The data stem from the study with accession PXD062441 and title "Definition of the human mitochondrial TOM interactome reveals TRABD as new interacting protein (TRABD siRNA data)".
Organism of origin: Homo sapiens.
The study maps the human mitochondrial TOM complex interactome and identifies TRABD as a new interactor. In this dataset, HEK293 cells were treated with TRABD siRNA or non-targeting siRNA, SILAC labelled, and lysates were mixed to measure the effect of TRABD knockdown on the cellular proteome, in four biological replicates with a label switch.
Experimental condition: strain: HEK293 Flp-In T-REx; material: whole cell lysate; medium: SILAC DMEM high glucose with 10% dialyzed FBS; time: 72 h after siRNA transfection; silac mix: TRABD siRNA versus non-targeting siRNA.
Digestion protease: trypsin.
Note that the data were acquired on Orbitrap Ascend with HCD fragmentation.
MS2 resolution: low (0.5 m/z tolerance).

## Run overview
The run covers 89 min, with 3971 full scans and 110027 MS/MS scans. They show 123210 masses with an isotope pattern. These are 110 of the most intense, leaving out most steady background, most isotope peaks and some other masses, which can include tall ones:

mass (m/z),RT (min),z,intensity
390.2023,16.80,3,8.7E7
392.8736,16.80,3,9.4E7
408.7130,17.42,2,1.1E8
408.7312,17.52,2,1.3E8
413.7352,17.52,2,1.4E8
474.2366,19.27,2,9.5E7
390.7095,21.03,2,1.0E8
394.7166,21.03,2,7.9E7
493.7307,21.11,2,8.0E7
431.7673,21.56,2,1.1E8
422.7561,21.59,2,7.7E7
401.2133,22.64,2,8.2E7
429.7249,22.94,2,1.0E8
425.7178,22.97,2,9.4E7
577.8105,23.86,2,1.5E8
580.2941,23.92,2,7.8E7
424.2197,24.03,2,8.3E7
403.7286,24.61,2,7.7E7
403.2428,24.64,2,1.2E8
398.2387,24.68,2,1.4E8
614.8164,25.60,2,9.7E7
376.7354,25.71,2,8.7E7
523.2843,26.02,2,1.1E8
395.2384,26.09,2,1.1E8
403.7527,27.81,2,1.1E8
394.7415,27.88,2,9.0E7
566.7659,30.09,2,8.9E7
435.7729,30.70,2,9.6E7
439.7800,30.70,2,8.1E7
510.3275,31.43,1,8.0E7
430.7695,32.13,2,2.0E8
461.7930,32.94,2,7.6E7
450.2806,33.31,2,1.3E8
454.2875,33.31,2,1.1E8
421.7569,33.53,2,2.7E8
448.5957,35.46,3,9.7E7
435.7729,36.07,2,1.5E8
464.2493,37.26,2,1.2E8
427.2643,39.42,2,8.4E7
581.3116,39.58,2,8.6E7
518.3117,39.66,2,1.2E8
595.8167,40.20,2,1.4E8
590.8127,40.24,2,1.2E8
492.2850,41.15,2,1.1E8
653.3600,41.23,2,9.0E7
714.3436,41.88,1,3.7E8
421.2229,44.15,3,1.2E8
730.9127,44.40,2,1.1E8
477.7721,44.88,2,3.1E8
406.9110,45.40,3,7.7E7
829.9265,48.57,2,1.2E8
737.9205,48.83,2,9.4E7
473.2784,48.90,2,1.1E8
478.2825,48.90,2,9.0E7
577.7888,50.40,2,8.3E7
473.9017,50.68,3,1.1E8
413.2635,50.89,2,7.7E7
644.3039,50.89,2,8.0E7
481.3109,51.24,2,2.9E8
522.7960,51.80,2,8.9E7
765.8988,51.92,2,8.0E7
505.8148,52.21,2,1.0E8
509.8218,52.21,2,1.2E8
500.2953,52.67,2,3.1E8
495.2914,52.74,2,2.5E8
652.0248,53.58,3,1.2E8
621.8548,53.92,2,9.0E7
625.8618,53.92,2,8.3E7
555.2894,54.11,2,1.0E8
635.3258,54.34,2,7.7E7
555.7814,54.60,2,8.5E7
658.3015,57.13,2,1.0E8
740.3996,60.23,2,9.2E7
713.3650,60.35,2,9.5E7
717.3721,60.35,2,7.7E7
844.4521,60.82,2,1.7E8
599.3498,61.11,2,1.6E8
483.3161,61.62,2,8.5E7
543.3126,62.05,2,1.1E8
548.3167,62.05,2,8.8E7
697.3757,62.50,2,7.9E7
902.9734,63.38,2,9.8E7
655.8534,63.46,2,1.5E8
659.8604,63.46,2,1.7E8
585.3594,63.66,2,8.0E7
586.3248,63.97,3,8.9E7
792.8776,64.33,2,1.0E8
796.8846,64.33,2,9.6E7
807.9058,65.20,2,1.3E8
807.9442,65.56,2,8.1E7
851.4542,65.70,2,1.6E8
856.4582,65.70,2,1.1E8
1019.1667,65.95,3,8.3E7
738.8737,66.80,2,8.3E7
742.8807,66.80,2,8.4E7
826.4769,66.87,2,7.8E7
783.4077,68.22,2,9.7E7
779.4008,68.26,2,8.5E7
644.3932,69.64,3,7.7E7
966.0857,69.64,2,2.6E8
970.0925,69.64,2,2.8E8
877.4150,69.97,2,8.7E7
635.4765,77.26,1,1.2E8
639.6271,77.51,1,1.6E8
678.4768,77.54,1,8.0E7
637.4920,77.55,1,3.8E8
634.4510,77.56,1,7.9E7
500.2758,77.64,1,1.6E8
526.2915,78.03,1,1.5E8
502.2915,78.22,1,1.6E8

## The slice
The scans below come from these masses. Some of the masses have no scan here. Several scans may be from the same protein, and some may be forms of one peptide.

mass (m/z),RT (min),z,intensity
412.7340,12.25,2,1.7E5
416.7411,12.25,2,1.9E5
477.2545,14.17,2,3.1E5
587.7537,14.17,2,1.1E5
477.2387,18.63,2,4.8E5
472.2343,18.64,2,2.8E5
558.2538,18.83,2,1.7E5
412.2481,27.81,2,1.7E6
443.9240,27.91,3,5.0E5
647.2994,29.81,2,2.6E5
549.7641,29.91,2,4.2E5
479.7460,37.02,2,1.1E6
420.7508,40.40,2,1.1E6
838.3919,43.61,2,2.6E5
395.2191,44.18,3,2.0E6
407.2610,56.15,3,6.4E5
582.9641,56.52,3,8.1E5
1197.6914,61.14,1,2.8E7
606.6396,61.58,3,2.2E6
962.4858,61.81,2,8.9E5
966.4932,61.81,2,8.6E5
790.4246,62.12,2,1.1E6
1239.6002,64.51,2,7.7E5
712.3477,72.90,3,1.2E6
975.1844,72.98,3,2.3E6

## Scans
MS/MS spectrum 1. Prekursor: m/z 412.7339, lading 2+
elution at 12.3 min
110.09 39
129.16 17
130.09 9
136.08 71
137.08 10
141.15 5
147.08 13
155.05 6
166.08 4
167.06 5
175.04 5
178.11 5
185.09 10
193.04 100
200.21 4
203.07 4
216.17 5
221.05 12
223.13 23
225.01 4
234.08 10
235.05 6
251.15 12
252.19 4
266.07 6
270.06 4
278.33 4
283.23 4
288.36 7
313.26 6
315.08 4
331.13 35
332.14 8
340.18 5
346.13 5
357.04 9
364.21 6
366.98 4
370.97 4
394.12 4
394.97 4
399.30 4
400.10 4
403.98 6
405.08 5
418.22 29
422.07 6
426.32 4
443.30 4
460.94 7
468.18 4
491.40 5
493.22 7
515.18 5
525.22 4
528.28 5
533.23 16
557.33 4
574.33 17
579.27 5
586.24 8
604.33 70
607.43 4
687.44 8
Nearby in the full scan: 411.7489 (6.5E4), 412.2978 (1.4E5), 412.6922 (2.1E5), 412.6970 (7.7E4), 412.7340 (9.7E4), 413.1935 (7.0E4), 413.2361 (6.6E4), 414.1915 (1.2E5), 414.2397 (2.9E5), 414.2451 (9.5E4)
Match: HIIENAK
Posterior probability: 98%
Explained peaks:
y_1 +K 147.08
y_3 +NA 332.14
y_5 +IE 574.33
y_6 +I 687.44
b_2 +HI 251.15
b_3 +I 364.21
b_4 +E 493.22
b_5 +N 607.43
y_1-H2O 129.16
b_2-NH3 234.08
b_3-H2O 346.13
a_2 223.13

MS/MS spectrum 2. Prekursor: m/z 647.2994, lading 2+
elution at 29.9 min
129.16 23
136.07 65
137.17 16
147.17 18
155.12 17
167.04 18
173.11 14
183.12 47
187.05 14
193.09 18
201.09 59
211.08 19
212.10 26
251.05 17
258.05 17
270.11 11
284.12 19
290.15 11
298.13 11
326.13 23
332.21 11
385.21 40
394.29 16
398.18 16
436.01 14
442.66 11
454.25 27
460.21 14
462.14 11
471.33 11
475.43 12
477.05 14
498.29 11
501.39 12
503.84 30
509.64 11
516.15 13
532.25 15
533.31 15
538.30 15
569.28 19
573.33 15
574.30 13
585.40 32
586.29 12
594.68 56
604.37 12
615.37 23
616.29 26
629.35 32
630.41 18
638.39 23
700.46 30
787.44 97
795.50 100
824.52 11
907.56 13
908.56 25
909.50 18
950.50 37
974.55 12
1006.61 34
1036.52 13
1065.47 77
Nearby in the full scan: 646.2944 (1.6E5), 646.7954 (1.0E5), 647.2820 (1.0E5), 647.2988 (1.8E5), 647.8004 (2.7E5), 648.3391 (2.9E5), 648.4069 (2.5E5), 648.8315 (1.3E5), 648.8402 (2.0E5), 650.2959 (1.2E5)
Match: EVDYSDSLTEK[+8.0142]
Posterior probability: 99%
Explained peaks:
y_1 +K[+8.0142] 155.12
y_2 +E 284.12
y_3 +T 385.21
y_4 +L 498.29
y_5 +S 585.40
y_6 +D 700.46
y_7 +S 787.44
y_7^2 394.29
y_8 +Y 950.50
y_9 +D 1065.47
b_2-H2O 211.08
b_3-H2O 326.13
a_2 201.09
parent-H2O^2 638.39
immonium Y 136.07
y_5 iso1 586.29

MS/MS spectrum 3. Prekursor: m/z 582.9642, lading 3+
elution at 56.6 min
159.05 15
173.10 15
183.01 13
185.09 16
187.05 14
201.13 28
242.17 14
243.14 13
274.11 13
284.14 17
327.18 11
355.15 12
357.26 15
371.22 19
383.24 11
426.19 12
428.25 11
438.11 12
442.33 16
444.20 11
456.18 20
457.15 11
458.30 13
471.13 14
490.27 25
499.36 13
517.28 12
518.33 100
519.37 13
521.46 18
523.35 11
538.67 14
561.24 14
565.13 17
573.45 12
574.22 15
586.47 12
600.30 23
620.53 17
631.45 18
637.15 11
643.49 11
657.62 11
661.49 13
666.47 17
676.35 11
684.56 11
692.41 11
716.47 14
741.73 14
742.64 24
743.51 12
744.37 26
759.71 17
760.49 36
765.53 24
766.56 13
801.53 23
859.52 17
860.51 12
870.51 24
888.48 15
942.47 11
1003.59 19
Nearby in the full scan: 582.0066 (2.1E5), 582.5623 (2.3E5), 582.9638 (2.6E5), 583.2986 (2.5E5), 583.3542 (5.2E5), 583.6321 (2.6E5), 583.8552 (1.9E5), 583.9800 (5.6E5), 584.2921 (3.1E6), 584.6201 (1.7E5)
Match: R[+10.0083]FGFPEGSVELYAEK[+8.0142]
Posterior probability: 99%
Explained peaks:
y_2 +EK[+8.0142] 284.14
y_3 +A 355.15
y_5 +LY 631.45
y_6 +E 760.49
y_7 +V 859.52
y_9 +GS 1003.59
b_3 +R[+10.0083]FG 371.22
b_6 +FPE 744.37
b_7 +G 801.53
b_8 +S 888.48
b_8-H2O 870.51
a_6 716.47
y_4 or b_4 518.33

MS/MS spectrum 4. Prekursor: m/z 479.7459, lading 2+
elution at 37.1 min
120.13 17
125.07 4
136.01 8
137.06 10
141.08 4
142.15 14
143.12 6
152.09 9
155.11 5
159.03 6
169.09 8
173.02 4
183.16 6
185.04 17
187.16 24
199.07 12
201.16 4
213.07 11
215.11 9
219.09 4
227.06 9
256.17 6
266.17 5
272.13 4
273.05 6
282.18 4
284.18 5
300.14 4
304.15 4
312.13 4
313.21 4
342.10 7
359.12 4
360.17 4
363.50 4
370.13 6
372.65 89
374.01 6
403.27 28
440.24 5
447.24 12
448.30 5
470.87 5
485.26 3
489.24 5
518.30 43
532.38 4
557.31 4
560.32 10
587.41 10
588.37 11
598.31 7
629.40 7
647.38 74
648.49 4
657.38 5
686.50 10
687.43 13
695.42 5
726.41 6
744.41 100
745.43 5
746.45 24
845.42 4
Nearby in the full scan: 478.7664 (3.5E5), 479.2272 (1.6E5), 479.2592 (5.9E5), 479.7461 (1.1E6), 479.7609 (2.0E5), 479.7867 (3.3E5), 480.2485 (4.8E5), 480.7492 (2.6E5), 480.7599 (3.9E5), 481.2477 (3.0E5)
Match: LTPEDFAR[+10.0083]
Posterior probability: 99%
Explained peaks:
y_1 +R[+10.0083] 185.04
y_2 +A 256.17
y_3 +F 403.27
y_4 +D 518.30
y_5 +E 647.38
y_6 +P 744.41
y_6^2 372.65
y_7 +T 845.42
b_2 +LT 215.11
b_3 +P 312.13
y_5-H2O 629.40
y_6-H2O 726.41
a_2 187.16
a_3 284.18
a_7 746.45
immonium F 120.13
y_5 iso1 648.49
y_6 iso1 745.43

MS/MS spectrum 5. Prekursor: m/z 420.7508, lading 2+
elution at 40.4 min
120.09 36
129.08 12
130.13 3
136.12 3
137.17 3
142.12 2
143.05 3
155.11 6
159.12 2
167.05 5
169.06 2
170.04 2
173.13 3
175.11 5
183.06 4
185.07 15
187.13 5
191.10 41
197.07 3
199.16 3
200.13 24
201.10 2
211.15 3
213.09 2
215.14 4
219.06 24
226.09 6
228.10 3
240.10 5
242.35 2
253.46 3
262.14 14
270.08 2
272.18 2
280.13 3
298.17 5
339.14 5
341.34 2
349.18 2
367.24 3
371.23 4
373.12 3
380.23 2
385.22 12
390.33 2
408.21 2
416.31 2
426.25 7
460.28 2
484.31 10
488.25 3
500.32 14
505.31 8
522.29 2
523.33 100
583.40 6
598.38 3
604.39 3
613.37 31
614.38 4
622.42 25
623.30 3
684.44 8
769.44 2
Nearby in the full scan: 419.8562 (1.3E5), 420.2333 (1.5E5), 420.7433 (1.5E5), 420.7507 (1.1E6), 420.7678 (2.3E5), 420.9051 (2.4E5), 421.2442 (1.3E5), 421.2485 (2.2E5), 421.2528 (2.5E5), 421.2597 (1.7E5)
Match: AFVPQLR[+10.0083]
Posterior probability: 99%
Explained peaks:
y_1 +R[+10.0083] 185.07
y_2 +L 298.17
y_3 +Q 426.25
y_4 +P 523.33
y_4^2 262.14
y_5 +V 622.42
y_6 +F 769.44
y_6^2 385.22
b_2 +AF 219.06
y_1-H2O 167.05
y_2-H2O 280.13
y_3-H2O 408.21
y_4-H2O 505.31
y_5-H2O 604.39
a_2 191.10
immonium F 120.09
y_5 iso1 623.30

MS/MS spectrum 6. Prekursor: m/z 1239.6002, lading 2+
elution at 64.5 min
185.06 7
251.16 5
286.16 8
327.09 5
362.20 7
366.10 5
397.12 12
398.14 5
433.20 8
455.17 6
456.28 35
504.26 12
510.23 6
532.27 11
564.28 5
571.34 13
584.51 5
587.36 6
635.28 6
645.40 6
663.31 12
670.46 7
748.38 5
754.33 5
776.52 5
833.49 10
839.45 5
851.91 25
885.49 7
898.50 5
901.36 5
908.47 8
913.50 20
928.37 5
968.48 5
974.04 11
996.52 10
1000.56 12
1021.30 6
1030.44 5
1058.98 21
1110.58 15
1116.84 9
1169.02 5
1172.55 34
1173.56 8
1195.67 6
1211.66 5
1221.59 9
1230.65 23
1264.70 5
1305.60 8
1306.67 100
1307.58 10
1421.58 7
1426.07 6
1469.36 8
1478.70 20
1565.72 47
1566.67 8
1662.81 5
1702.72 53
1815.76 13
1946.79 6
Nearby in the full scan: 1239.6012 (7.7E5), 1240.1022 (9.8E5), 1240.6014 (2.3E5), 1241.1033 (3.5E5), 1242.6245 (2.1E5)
Match: FVDGLMIHSGDPVNYYVDTAVR[+10.0083]
Posterior probability: 99%
Explained peaks:
y_1 +R[+10.0083] 185.06
y_4 +TAV 456.28
y_5 +D 571.34
y_6 +V 670.46
y_7 +Y 833.49
y_8 +Y 996.52
y_9 +N 1110.58
y_11 +PV 1306.67
y_12 +D 1421.58
y_13 +G 1478.70
y_14 +S 1565.72
y_15 +H 1702.72
y_15^2 851.91
y_16 +I 1815.76
y_16^2 908.47
y_17 +M 1946.79
y_17^2 974.04
y_18^2 +L 1030.44
y_19^2 +G 1058.98
y_20^2 +D 1116.84
b_3 +FVD 362.20
b_5 +GL 532.27
b_6 +M 663.31
b_7 +I 776.52
b_8 +H 913.50
b_9 +S 1000.56
b_11 +GD 1172.55
b_6-H2O 645.40
a_5 504.26
a_6 635.28
a_7 748.38
a_8 885.49
parent-H2O^2 1230.65
b_11 iso1 1173.56
y_11 iso1 1307.58
y_14 iso1 1566.67

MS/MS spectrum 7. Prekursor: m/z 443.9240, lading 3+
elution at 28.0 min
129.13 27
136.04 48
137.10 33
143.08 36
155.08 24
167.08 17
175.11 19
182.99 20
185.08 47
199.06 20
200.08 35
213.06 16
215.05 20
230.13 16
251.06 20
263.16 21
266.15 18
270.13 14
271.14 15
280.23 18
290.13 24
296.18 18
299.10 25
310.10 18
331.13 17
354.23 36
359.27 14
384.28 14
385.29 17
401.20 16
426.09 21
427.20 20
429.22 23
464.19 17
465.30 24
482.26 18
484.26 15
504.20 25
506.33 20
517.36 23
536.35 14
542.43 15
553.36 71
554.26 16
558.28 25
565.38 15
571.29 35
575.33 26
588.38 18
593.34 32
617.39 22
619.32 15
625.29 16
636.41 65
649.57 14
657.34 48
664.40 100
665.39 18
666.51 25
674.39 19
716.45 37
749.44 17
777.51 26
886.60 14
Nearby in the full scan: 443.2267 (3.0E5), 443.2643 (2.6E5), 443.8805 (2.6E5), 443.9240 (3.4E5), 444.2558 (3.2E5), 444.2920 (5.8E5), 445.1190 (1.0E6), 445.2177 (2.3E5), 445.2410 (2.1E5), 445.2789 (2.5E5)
Match: LR[+10.0083]PESALAQAQK[+8.0142]
Posterior probability: 99%
Explained peaks:
y_1 +K[+8.0142] 155.08
y_3 +AQ 354.23
y_4 +Q 482.26
y_5 +A 553.36
y_6 +L 666.51
b_2 +LR[+10.0083] 280.23
b_4 +PE 506.33
b_5 +S 593.34
b_6 +A 664.40
b_7 +L 777.51
b_11^2 588.38
y_2-NH3 266.15
y_4-NH3 465.30
y_5-NH3 536.35
b_2-NH3 263.16
b_3-H2O 359.27
b_5-H2O 575.33
a_5 565.38
y_5 iso1 554.26
b_6 iso1 665.39

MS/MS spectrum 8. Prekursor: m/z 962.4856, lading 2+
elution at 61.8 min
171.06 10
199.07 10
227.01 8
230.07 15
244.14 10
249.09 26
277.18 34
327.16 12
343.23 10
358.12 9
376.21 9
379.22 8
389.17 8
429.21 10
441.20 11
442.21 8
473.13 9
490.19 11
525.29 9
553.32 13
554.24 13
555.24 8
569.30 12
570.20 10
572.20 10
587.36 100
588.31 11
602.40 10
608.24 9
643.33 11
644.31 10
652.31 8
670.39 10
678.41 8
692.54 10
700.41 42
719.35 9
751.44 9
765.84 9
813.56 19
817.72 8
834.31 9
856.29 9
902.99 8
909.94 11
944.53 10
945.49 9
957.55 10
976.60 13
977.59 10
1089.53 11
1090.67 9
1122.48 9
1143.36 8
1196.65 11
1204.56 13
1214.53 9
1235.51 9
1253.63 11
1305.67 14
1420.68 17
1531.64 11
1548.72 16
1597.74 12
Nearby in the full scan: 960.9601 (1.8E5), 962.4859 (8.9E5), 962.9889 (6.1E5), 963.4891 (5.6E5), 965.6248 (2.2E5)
Match: YLVQDTDEFILPTGANK
Posterior probability: 99%
Explained peaks:
y_4 389.17
y_5 +T 490.19
y_6 +P 587.36
y_7 +L 700.41
y_8 +I 813.56
y_10 +EF 1089.53
y_11 +D 1204.56
y_12 +T 1305.67
y_13 +D 1420.68
y_14 +Q 1548.72
b_2 +YL 277.18
b_3 +V 376.21
y_2-NH3 244.14
y_6-H2O 569.30
b_3-H2O 358.12
a_2 249.09
y_6 iso1 588.31
y_10 iso1 1090.67

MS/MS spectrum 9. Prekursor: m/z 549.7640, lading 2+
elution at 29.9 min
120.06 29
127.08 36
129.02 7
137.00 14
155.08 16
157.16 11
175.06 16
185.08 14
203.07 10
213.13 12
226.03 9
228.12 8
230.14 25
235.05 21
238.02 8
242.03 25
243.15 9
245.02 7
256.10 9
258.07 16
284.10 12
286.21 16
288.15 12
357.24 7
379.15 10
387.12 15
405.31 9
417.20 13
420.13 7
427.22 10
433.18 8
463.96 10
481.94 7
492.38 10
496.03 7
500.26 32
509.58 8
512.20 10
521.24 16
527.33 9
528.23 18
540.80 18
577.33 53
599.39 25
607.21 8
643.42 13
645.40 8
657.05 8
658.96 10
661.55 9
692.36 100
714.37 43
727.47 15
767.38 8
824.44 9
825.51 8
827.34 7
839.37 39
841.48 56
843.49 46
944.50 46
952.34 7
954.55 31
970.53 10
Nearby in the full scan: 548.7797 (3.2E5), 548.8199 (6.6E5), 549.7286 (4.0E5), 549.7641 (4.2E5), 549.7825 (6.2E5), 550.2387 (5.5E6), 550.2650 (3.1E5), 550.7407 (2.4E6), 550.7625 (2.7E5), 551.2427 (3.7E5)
Match: GPTEADELMK[+8.0142]
Posterior probability: 99%
Explained peaks:
y_2 +MK[+8.0142] 286.21
y_4 +EL 528.23
y_5 +D 643.42
y_6 +A 714.37
y_7 +E 843.49
y_8 +T 944.50
y_9^2 +P 521.24
b_3 +GPT 256.10
b_2-H2O 137.00
b_3-H2O 238.02
a_2 127.08
a_3 228.12
a_4 357.24
b_2 or y_1 155.08
parent-H2O^2 540.80

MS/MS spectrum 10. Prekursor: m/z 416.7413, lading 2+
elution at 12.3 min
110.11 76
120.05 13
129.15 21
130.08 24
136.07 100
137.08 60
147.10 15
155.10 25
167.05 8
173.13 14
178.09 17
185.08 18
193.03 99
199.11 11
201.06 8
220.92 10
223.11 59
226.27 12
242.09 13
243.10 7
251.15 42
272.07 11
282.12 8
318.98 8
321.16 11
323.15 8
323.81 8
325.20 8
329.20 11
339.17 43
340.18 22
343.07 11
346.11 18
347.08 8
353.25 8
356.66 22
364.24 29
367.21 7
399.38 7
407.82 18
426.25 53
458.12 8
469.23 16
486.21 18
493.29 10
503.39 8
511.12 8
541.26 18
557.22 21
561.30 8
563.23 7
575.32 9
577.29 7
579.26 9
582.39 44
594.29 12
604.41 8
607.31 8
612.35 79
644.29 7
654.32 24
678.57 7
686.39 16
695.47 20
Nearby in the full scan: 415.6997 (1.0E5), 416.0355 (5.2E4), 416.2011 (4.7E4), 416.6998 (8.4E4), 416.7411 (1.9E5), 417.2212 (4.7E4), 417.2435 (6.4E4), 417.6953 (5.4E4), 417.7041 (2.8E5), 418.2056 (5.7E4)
Against scan 1, this peptide measures about 8.01 Da heavier. Recurring here: that scan's b_2, b_3, b_4 and b_5. Shifted by that mass: that scan's y_1 to 155.10, y_3 to 340.18, y_5 to 582.39, y_6 to 695.47.
Match: HIIENAK[+8.0142]
Posterior probability: 98%
Explained peaks:
y_1 +K[+8.0142] 155.10
y_3 +NA 340.18
y_4 +E 469.23
y_5 +I 582.39
y_6 +I 695.47
b_2 +HI 251.15
b_3 +I 364.24
b_4 +E 493.29
b_5 +N 607.31
y_3-NH3 323.15
a_2 223.11
y_2 or y_4-H2O^2 226.27
parent-H2O^2 407.82

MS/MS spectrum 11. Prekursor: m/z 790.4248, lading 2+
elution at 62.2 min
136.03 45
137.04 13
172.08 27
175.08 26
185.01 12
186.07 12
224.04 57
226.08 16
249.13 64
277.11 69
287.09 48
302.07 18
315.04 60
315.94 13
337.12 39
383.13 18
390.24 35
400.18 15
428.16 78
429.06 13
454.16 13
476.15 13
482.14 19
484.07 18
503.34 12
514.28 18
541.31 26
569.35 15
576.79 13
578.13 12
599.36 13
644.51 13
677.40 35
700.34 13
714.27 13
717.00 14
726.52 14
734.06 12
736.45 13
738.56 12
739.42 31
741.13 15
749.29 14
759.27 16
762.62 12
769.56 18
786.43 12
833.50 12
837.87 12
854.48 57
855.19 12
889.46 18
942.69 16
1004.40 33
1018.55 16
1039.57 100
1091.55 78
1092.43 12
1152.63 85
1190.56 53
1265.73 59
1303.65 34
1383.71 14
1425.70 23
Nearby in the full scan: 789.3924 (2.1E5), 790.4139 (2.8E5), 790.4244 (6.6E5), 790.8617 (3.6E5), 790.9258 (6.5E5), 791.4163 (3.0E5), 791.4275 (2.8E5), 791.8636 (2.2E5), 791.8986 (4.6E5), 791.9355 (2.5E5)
Match: LYLVSDVLYNSSAK[+8.0142]
Posterior probability: 99%
Explained peaks:
y_2 +AK[+8.0142] 226.08
y_4 +SS 400.18
y_5 +N 514.28
y_6 +Y 677.40
y_8 +VL 889.46
y_9 +D 1004.40
y_10 +S 1091.55
y_11 +V 1190.56
y_12 +L 1303.65
y_13^2 +Y 734.06
b_2 +LY 277.11
b_3 +L 390.24
b_13 1425.70
y_4-NH3 383.13
a_2 249.13
immonium Y 136.03
y_10 iso1 1092.43

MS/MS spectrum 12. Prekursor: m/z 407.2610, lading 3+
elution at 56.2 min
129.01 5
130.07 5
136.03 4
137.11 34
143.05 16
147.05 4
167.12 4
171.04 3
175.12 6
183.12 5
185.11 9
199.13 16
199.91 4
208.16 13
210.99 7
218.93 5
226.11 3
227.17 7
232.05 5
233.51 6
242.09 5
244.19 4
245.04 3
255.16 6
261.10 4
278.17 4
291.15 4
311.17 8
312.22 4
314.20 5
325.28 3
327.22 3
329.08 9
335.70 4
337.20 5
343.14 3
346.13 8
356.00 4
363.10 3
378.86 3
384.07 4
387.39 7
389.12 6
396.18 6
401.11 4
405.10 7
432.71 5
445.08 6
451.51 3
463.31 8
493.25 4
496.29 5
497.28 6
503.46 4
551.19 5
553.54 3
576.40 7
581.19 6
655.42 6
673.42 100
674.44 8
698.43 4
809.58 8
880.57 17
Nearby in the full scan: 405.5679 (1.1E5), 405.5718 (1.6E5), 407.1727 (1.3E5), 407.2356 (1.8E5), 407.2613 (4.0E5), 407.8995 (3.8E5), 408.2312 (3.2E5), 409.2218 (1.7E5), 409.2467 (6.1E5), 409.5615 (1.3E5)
Match: ILIAK[+8.0142]PIMFR[+10.0083]
Posterior probability: 99%
Explained peaks:
y_1 +R[+10.0083] 185.11
y_3 +MF 463.31
y_4 +I 576.40
y_5 +P 673.42
y_5^2 337.20
y_6 +K[+8.0142] 809.58
y_7 +A 880.57
b_2 +IL 227.17
a_2 199.13
y_5 iso1 674.44

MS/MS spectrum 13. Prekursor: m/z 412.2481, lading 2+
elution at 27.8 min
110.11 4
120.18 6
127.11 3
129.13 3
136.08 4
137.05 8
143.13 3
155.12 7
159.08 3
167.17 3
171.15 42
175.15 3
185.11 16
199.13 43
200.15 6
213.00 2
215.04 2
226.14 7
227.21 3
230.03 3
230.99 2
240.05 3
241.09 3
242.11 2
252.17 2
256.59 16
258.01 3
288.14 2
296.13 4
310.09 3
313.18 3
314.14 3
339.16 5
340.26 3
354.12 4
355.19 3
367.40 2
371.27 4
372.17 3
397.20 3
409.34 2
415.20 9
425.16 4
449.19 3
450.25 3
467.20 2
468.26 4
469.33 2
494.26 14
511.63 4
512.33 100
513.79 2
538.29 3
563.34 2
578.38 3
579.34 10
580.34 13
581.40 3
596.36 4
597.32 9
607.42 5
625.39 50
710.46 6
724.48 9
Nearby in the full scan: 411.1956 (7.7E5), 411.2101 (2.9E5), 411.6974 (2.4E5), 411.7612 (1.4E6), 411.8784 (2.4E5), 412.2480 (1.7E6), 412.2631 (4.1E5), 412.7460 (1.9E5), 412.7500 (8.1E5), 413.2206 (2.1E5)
Match: VVIPTER[+10.0083]
Posterior probability: 99%
Explained peaks:
y_1 +R[+10.0083] 185.11
y_2 +E 314.14
y_3 +T 415.20
y_4 +P 512.33
y_4^2 256.59
y_5 +I 625.39
y_6 +V 724.48
b_2 +VV 199.13
b_4 +IP 409.34
y_1-H2O 167.17
y_2-H2O 296.13
y_3-H2O 397.20
y_4-H2O 494.26
y_5-H2O 607.42
a_2 171.15

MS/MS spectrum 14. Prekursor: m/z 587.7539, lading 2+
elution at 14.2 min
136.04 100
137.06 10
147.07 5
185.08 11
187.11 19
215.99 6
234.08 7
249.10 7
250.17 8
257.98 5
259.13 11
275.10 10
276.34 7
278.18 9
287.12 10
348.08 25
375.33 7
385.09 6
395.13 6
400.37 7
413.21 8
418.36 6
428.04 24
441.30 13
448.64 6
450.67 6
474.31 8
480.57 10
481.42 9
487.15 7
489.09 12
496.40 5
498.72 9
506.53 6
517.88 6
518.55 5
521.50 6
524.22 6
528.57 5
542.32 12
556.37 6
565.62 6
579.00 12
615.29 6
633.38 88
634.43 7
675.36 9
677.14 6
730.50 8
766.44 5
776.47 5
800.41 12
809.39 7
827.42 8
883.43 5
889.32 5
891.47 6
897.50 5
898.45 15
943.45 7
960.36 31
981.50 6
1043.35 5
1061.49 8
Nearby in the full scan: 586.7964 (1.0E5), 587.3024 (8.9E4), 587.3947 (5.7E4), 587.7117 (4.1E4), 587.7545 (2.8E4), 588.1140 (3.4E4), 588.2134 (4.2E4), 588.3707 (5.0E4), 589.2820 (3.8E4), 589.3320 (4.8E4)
Match: LTC[+57.0215]EEEEEK[+8.0142]
Posterior probability: 98%
Explained peaks:
y_3 +EEK[+8.0142] 413.21
y_4 +E 542.32
y_6 +EE 800.41
y_7 +C[+57.0215] 960.36
y_8 +T 1061.49
b_3 +LTC[+57.0215] 375.33
b_5 +EE 633.38
b_7 +EE 891.47
y_4-H2O 524.22
y_7-NH3 943.45
b_5-H2O 615.29
a_2 187.11
parent-H2O^2 579.00
b_5 iso1 634.43

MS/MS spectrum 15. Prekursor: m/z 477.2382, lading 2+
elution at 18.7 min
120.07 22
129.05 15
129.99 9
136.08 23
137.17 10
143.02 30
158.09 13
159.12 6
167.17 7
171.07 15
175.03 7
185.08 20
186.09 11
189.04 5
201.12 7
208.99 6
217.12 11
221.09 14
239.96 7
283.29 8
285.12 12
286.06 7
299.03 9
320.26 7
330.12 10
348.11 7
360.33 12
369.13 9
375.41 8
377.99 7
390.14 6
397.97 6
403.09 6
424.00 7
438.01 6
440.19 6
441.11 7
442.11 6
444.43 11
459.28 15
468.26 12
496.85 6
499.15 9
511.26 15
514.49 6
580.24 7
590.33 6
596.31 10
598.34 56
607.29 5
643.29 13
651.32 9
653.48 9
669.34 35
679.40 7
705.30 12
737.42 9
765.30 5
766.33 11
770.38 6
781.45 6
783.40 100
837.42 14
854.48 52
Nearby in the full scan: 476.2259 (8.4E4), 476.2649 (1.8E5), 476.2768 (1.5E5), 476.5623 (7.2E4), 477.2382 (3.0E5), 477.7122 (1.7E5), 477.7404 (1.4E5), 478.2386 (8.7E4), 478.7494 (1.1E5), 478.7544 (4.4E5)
Match: VANASYYR[+10.0083]
Posterior probability: 99%
Explained peaks:
y_1 +R[+10.0083] 185.08
y_2 +Y 348.11
y_3 +Y 511.26
y_4 +S 598.34
y_5 +A 669.34
y_6 +N 783.40
y_7 +A 854.48
b_2 +VA 171.07
b_3 +N 285.12
y_1-H2O 167.17
y_2-H2O 330.12
y_4-H2O 580.24
y_5-H2O 651.32
y_6-H2O 765.30
y_6-NH3 766.33
y_7-NH3 837.42
parent-H2O^2 468.26
immonium Y 136.08

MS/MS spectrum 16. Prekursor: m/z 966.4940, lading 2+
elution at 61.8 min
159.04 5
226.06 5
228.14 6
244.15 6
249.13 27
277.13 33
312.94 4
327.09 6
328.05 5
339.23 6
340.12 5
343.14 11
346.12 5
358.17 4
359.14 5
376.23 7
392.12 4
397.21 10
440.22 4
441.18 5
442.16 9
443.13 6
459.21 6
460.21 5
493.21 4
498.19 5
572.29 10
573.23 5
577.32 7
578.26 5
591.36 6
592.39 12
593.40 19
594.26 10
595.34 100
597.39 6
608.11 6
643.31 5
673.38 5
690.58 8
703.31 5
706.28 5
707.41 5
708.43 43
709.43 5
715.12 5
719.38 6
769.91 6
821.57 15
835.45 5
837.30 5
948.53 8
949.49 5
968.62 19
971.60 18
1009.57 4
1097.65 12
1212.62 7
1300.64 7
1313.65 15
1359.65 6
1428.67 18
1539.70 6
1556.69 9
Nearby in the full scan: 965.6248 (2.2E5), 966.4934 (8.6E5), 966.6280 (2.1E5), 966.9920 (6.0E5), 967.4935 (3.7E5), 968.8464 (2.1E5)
Compared with scan 8, this peptide measures about 8.02 Da heavier. The peaks in common include scan 8's b_2 and b_3. Moved by the same mass: scan 8's y_4 to 397.21, y_5 to 498.19, y_6 to 595.34, y_7 to 708.43, y_8 to 821.57.
Match: YLVQDTDEFILPTGANK[+8.0142]
Posterior probability: 99%
Explained peaks:
y_4 397.21
y_5 +T 498.19
y_6 +P 595.34
y_7 +L 708.43
y_8 +I 821.57
y_9 +F 968.62
y_10 +E 1097.65
y_11 +D 1212.62
y_12 +T 1313.65
y_13 +D 1428.67
y_14 +Q 1556.69
b_2 +YL 277.13
b_3 +V 376.23
b_7 835.45
y_6-H2O 577.32
y_14-NH3 1539.70
y_14-H2O^2 769.91
b_3-H2O 358.17
b_6-NH3 703.31
a_2 249.13
a_5 591.36
y_7 iso1 709.43

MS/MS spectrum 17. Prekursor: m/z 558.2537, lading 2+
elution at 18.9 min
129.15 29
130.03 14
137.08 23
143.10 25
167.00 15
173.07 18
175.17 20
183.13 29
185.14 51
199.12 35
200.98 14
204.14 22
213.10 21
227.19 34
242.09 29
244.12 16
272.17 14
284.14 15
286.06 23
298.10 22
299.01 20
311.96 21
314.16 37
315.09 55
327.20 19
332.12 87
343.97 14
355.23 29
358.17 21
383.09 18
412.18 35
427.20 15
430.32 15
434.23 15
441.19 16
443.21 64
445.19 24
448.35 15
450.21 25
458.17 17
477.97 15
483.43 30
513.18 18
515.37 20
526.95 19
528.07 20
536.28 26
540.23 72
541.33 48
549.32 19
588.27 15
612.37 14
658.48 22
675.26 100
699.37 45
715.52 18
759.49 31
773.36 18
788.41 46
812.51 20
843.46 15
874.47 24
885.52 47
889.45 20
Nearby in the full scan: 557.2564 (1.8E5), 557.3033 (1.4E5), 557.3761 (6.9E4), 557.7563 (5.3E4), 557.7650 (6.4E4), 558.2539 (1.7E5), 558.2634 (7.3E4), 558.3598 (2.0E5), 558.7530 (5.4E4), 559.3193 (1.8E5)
Match: ETPLSNC[+57.0215]ER[+10.0083]
Posterior probability: 99%
Explained peaks:
y_1 +R[+10.0083] 185.14
y_2 +E 314.16
y_4 +NC[+57.0215] 588.27
y_5 +S 675.26
y_6 +L 788.41
y_7 +P 885.52
y_7^2 443.21
b_4 441.19
b_2-H2O 213.10
parent-H2O^2 549.32

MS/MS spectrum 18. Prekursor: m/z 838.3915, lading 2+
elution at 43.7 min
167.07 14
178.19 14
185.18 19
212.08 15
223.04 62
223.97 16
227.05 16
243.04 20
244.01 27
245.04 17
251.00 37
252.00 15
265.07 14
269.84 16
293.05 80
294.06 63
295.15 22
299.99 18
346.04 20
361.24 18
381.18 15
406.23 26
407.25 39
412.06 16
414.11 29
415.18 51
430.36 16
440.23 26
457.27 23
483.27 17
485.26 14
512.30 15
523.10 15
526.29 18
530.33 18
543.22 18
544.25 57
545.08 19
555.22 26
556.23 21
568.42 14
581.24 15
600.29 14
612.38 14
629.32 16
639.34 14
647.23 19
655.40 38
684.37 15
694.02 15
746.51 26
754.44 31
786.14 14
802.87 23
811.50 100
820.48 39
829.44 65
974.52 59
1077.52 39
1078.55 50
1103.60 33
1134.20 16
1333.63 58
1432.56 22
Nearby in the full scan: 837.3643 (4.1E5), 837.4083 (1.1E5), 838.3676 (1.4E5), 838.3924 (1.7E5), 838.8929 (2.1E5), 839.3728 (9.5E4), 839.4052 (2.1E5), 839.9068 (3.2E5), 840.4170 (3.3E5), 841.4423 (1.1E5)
Match: QDVDDEYGVSQALAR[+10.0083]
Posterior probability: 99%
Explained peaks:
y_1 +R[+10.0083] 185.18
y_5 568.42
y_6 +S 655.40
y_7 +V 754.44
y_8 +G 811.50
y_8^2 406.23
y_9 +Y 974.52
y_10 +E 1103.60
y_12 +DD 1333.63
y_13 +V 1432.56
b_2 +QD 244.01
y_1-H2O 167.07
b_2-NH3 227.05
b_5-H2O 555.22
b_6-H2O 684.37
y_4 or b_4-H2O 440.23
parent-H2O^2 829.44

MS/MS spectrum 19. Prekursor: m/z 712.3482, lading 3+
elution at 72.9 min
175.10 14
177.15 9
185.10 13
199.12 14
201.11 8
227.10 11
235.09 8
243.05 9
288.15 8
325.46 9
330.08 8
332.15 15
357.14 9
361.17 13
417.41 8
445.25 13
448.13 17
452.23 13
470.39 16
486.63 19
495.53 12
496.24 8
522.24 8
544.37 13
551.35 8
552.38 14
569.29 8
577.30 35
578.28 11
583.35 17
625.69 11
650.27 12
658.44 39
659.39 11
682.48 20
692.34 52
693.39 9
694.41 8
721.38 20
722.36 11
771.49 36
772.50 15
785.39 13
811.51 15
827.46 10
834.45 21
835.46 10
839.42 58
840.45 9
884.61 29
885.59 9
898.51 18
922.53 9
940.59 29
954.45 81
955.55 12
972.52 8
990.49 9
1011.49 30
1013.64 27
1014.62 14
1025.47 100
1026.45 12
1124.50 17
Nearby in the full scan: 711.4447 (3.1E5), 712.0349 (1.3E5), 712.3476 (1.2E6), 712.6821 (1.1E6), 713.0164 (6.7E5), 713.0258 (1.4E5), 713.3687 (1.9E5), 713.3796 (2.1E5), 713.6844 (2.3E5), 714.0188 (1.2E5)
Match: ILLDQVEEAVADFDEC[+57.0215]IR
Posterior probability: 99%
Explained peaks:
y_1 +R 175.10
y_2 +I 288.15
y_3 +C[+57.0215] 448.13
y_4 +E 577.30
y_5 +D 692.34
y_6 +F 839.42
y_7 +D 954.45
y_8 +A 1025.47
y_9 +V 1124.50
y_15^2 898.51
b_5 583.35
b_6 +V 682.48
b_7 +E 811.51
b_8 +E 940.59
b_8-H2O 922.53
a_2 199.12
b_9 or y_17^2 1011.49
y_4 iso1 578.28
y_5 iso1 693.39
y_6 iso1 840.45
y_7 iso1 955.55
y_8 iso1 1026.45

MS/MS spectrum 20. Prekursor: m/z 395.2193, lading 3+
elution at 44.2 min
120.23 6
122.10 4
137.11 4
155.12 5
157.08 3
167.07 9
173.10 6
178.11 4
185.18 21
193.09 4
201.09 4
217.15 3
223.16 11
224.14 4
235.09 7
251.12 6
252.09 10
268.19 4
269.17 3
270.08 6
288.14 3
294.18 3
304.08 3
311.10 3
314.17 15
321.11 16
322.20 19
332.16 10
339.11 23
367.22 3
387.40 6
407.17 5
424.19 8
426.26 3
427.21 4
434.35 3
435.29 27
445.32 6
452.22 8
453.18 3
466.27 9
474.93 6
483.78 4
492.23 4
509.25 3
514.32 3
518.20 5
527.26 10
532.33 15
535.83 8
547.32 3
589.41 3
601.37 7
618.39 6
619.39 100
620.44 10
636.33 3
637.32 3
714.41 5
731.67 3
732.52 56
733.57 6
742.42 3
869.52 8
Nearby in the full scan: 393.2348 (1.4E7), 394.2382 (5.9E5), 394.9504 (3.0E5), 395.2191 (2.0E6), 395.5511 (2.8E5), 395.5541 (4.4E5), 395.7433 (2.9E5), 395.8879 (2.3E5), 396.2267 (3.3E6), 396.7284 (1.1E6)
Match: LSNHISSLFR[+10.0083]
Posterior probability: 99%
Explained peaks:
y_1 +R[+10.0083] 185.18
y_2 +F 332.16
y_3 +L 445.32
y_3^2 223.16
y_4 +S 532.33
y_5 +S 619.39
y_6 +I 732.52
y_7 +H 869.52
y_7^2 435.29
y_9^2 +SN 535.83
b_2 +LS 201.09
b_4 +NH 452.22
y_2-H2O 314.17
y_4-H2O 514.32
y_5-H2O 601.37
b_5-H2O 547.32
a_4 424.19
y_1-H2O or y_2^2 167.07
y_9-NH3^2 or y_9-H2O^2 527.26
immonium F 120.23
b_4 iso1 453.18
y_5 iso1 620.44
y_6 iso1 733.57

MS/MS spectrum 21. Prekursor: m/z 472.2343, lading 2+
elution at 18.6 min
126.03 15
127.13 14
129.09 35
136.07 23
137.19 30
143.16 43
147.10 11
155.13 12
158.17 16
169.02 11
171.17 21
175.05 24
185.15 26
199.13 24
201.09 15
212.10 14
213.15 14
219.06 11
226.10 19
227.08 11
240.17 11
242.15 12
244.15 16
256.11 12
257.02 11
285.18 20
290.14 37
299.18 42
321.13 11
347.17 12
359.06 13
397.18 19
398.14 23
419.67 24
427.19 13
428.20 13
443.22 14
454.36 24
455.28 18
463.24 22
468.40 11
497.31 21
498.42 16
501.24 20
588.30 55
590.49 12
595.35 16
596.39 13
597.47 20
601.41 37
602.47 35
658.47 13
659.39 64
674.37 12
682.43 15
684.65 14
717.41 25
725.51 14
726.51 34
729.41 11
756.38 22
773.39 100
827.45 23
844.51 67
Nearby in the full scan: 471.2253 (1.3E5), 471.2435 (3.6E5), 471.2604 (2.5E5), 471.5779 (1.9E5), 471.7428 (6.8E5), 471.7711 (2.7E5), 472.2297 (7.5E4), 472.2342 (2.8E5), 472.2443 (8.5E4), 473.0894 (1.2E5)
Against scan 15, this peptide measures about 10.01 Da lighter. Shared peaks include that scan's b_2 and b_3. Moved by the same mass: scan 15's y_1 to 175.05, y_3 to 501.24, y_4 to 588.30, y_5 to 659.39, y_6 to 773.39.
Match: VANASYYR
Posterior probability: 99%
Explained peaks:
y_1 +R 175.05
y_3 +YY 501.24
y_4 +S 588.30
y_5 +A 659.39
y_6 +N 773.39
y_7 +A 844.51
b_2 +VA 171.17
b_3 +N 285.18
b_5 +AS 443.22
y_1-NH3 158.17
y_6-NH3 756.38
y_7-NH3 827.45
a_2 143.16
parent-H2O^2 463.24
immonium Y 136.07

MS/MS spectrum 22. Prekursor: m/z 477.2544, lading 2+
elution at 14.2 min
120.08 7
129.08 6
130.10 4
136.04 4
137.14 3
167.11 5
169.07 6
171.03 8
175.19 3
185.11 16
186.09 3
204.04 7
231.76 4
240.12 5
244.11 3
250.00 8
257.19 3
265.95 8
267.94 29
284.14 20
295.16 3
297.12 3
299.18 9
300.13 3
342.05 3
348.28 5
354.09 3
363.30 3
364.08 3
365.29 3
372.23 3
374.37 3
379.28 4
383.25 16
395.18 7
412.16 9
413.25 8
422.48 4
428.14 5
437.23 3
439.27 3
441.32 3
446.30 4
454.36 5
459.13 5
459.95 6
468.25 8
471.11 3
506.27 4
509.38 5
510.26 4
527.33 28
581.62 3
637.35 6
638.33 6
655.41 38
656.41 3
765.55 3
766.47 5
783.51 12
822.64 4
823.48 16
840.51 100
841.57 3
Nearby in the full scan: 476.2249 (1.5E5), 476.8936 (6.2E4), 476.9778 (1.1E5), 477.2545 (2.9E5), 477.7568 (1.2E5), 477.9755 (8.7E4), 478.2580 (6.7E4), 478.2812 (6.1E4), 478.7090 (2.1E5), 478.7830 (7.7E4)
Match: IGQQNEVR[+10.0083]
Posterior probability: 99%
Explained peaks:
y_1 +R[+10.0083] 185.11
y_2 +V 284.14
y_4 +NE 527.33
y_5 +Q 655.41
y_6 +Q 783.51
y_7 +G 840.51
b_2 +IG 171.03
b_3 +Q 299.18
y_1-H2O 167.11
y_5-H2O 637.35
y_5-NH3 638.33
y_6-H2O^2 383.25
y_7-NH3 823.48
y_5 iso1 656.41
y_7 iso1 841.57

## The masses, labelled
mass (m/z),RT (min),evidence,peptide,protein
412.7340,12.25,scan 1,HIIENAK,SMARCA4 (or a close relative)
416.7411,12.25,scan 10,HIIENAK[+8.0142],SMARCA4 (or a close relative)
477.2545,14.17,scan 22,IGQQNEVR[+10.0083],SMARCA4 (or a close relative)
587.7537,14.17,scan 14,LTC[+57.0215]EEEEEK[+8.0142],SMARCA4 (or a close relative)
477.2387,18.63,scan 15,VANASYYR[+10.0083],U2SURP
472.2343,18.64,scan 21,VANASYYR,U2SURP
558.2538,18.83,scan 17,ETPLSNC[+57.0215]ER[+10.0083],EXOSC9
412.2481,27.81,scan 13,VVIPTER[+10.0083],U2SURP
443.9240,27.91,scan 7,LR[+10.0083]PESALAQAQK[+8.0142],TOMM70
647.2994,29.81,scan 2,EVDYSDSLTEK[+8.0142],SMARCA4
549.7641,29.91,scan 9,GPTEADELMK[+8.0142],G6PD
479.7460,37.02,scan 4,LTPEDFAR[+10.0083],VTA1
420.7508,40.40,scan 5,AFVPQLR[+10.0083],SMARCA4
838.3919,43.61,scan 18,QDVDDEYGVSQALAR[+10.0083],SMARCA4
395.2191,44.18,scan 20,LSNHISSLFR[+10.0083],G6PD
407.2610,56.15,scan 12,ILIAK[+8.0142]PIMFR[+10.0083],G3BP2
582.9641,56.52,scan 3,R[+10.0083]FGFPEGSVELYAEK[+8.0142],RPS3
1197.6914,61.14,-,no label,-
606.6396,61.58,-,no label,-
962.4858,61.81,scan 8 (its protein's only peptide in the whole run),YLVQDTDEFILPTGANK,TIMM23B (or a close relative) (rests on one peptide)
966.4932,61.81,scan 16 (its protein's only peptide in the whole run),YLVQDTDEFILPTGANK[+8.0142],TIMM23B (or a close relative) (rests on one peptide)
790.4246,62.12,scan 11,LYLVSDVLYNSSAK[+8.0142],U2SURP
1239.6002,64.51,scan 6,FVDGLMIHSGDPVNYYVDTAVR[+10.0083],RPS3
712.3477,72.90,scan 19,ILLDQVEEAVADFDEC[+57.0215]IR,TOMM70
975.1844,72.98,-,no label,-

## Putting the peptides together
- Scans 1, 2, 5, 10, 14, 18 and 22: 6 peptides of SWI/SNF-related matrix-associated actin-dependent regulator of chromatin subfamily A member 4 (SMARCA4, P51532). These scans cover residues 705-726, 843-849, 1193-1200, 1357-1365 and 1376-1386 of its 1647 residues. 3 of the peptides could also come from a close relative.
- Scans 3 and 6: 2 peptides of Small ribosomal subunit protein uS3 (RPS3, P23396). These scans cover residues 76-90 and 152-173 of its 243 residues.
- Scans 7 and 19: 2 peptides of Mitochondrial import receptor subunit TOM70 (TOMM70, O94826). These scans cover residues 412-441 of its 608 residues.
- Scans 9 and 20: 2 peptides of Glucose-6-phosphate 1-dehydrogenase (G6PD, P11413). These scans cover residues 183-192 and 488-497 of its 515 residues.
- Scans 11, 13, 15 and 21: 3 peptides of U2 snRNP-associated SURP motif-containing protein (U2SURP, O15042). These scans cover residues 419-425 and 595-616 of its 1029 residues.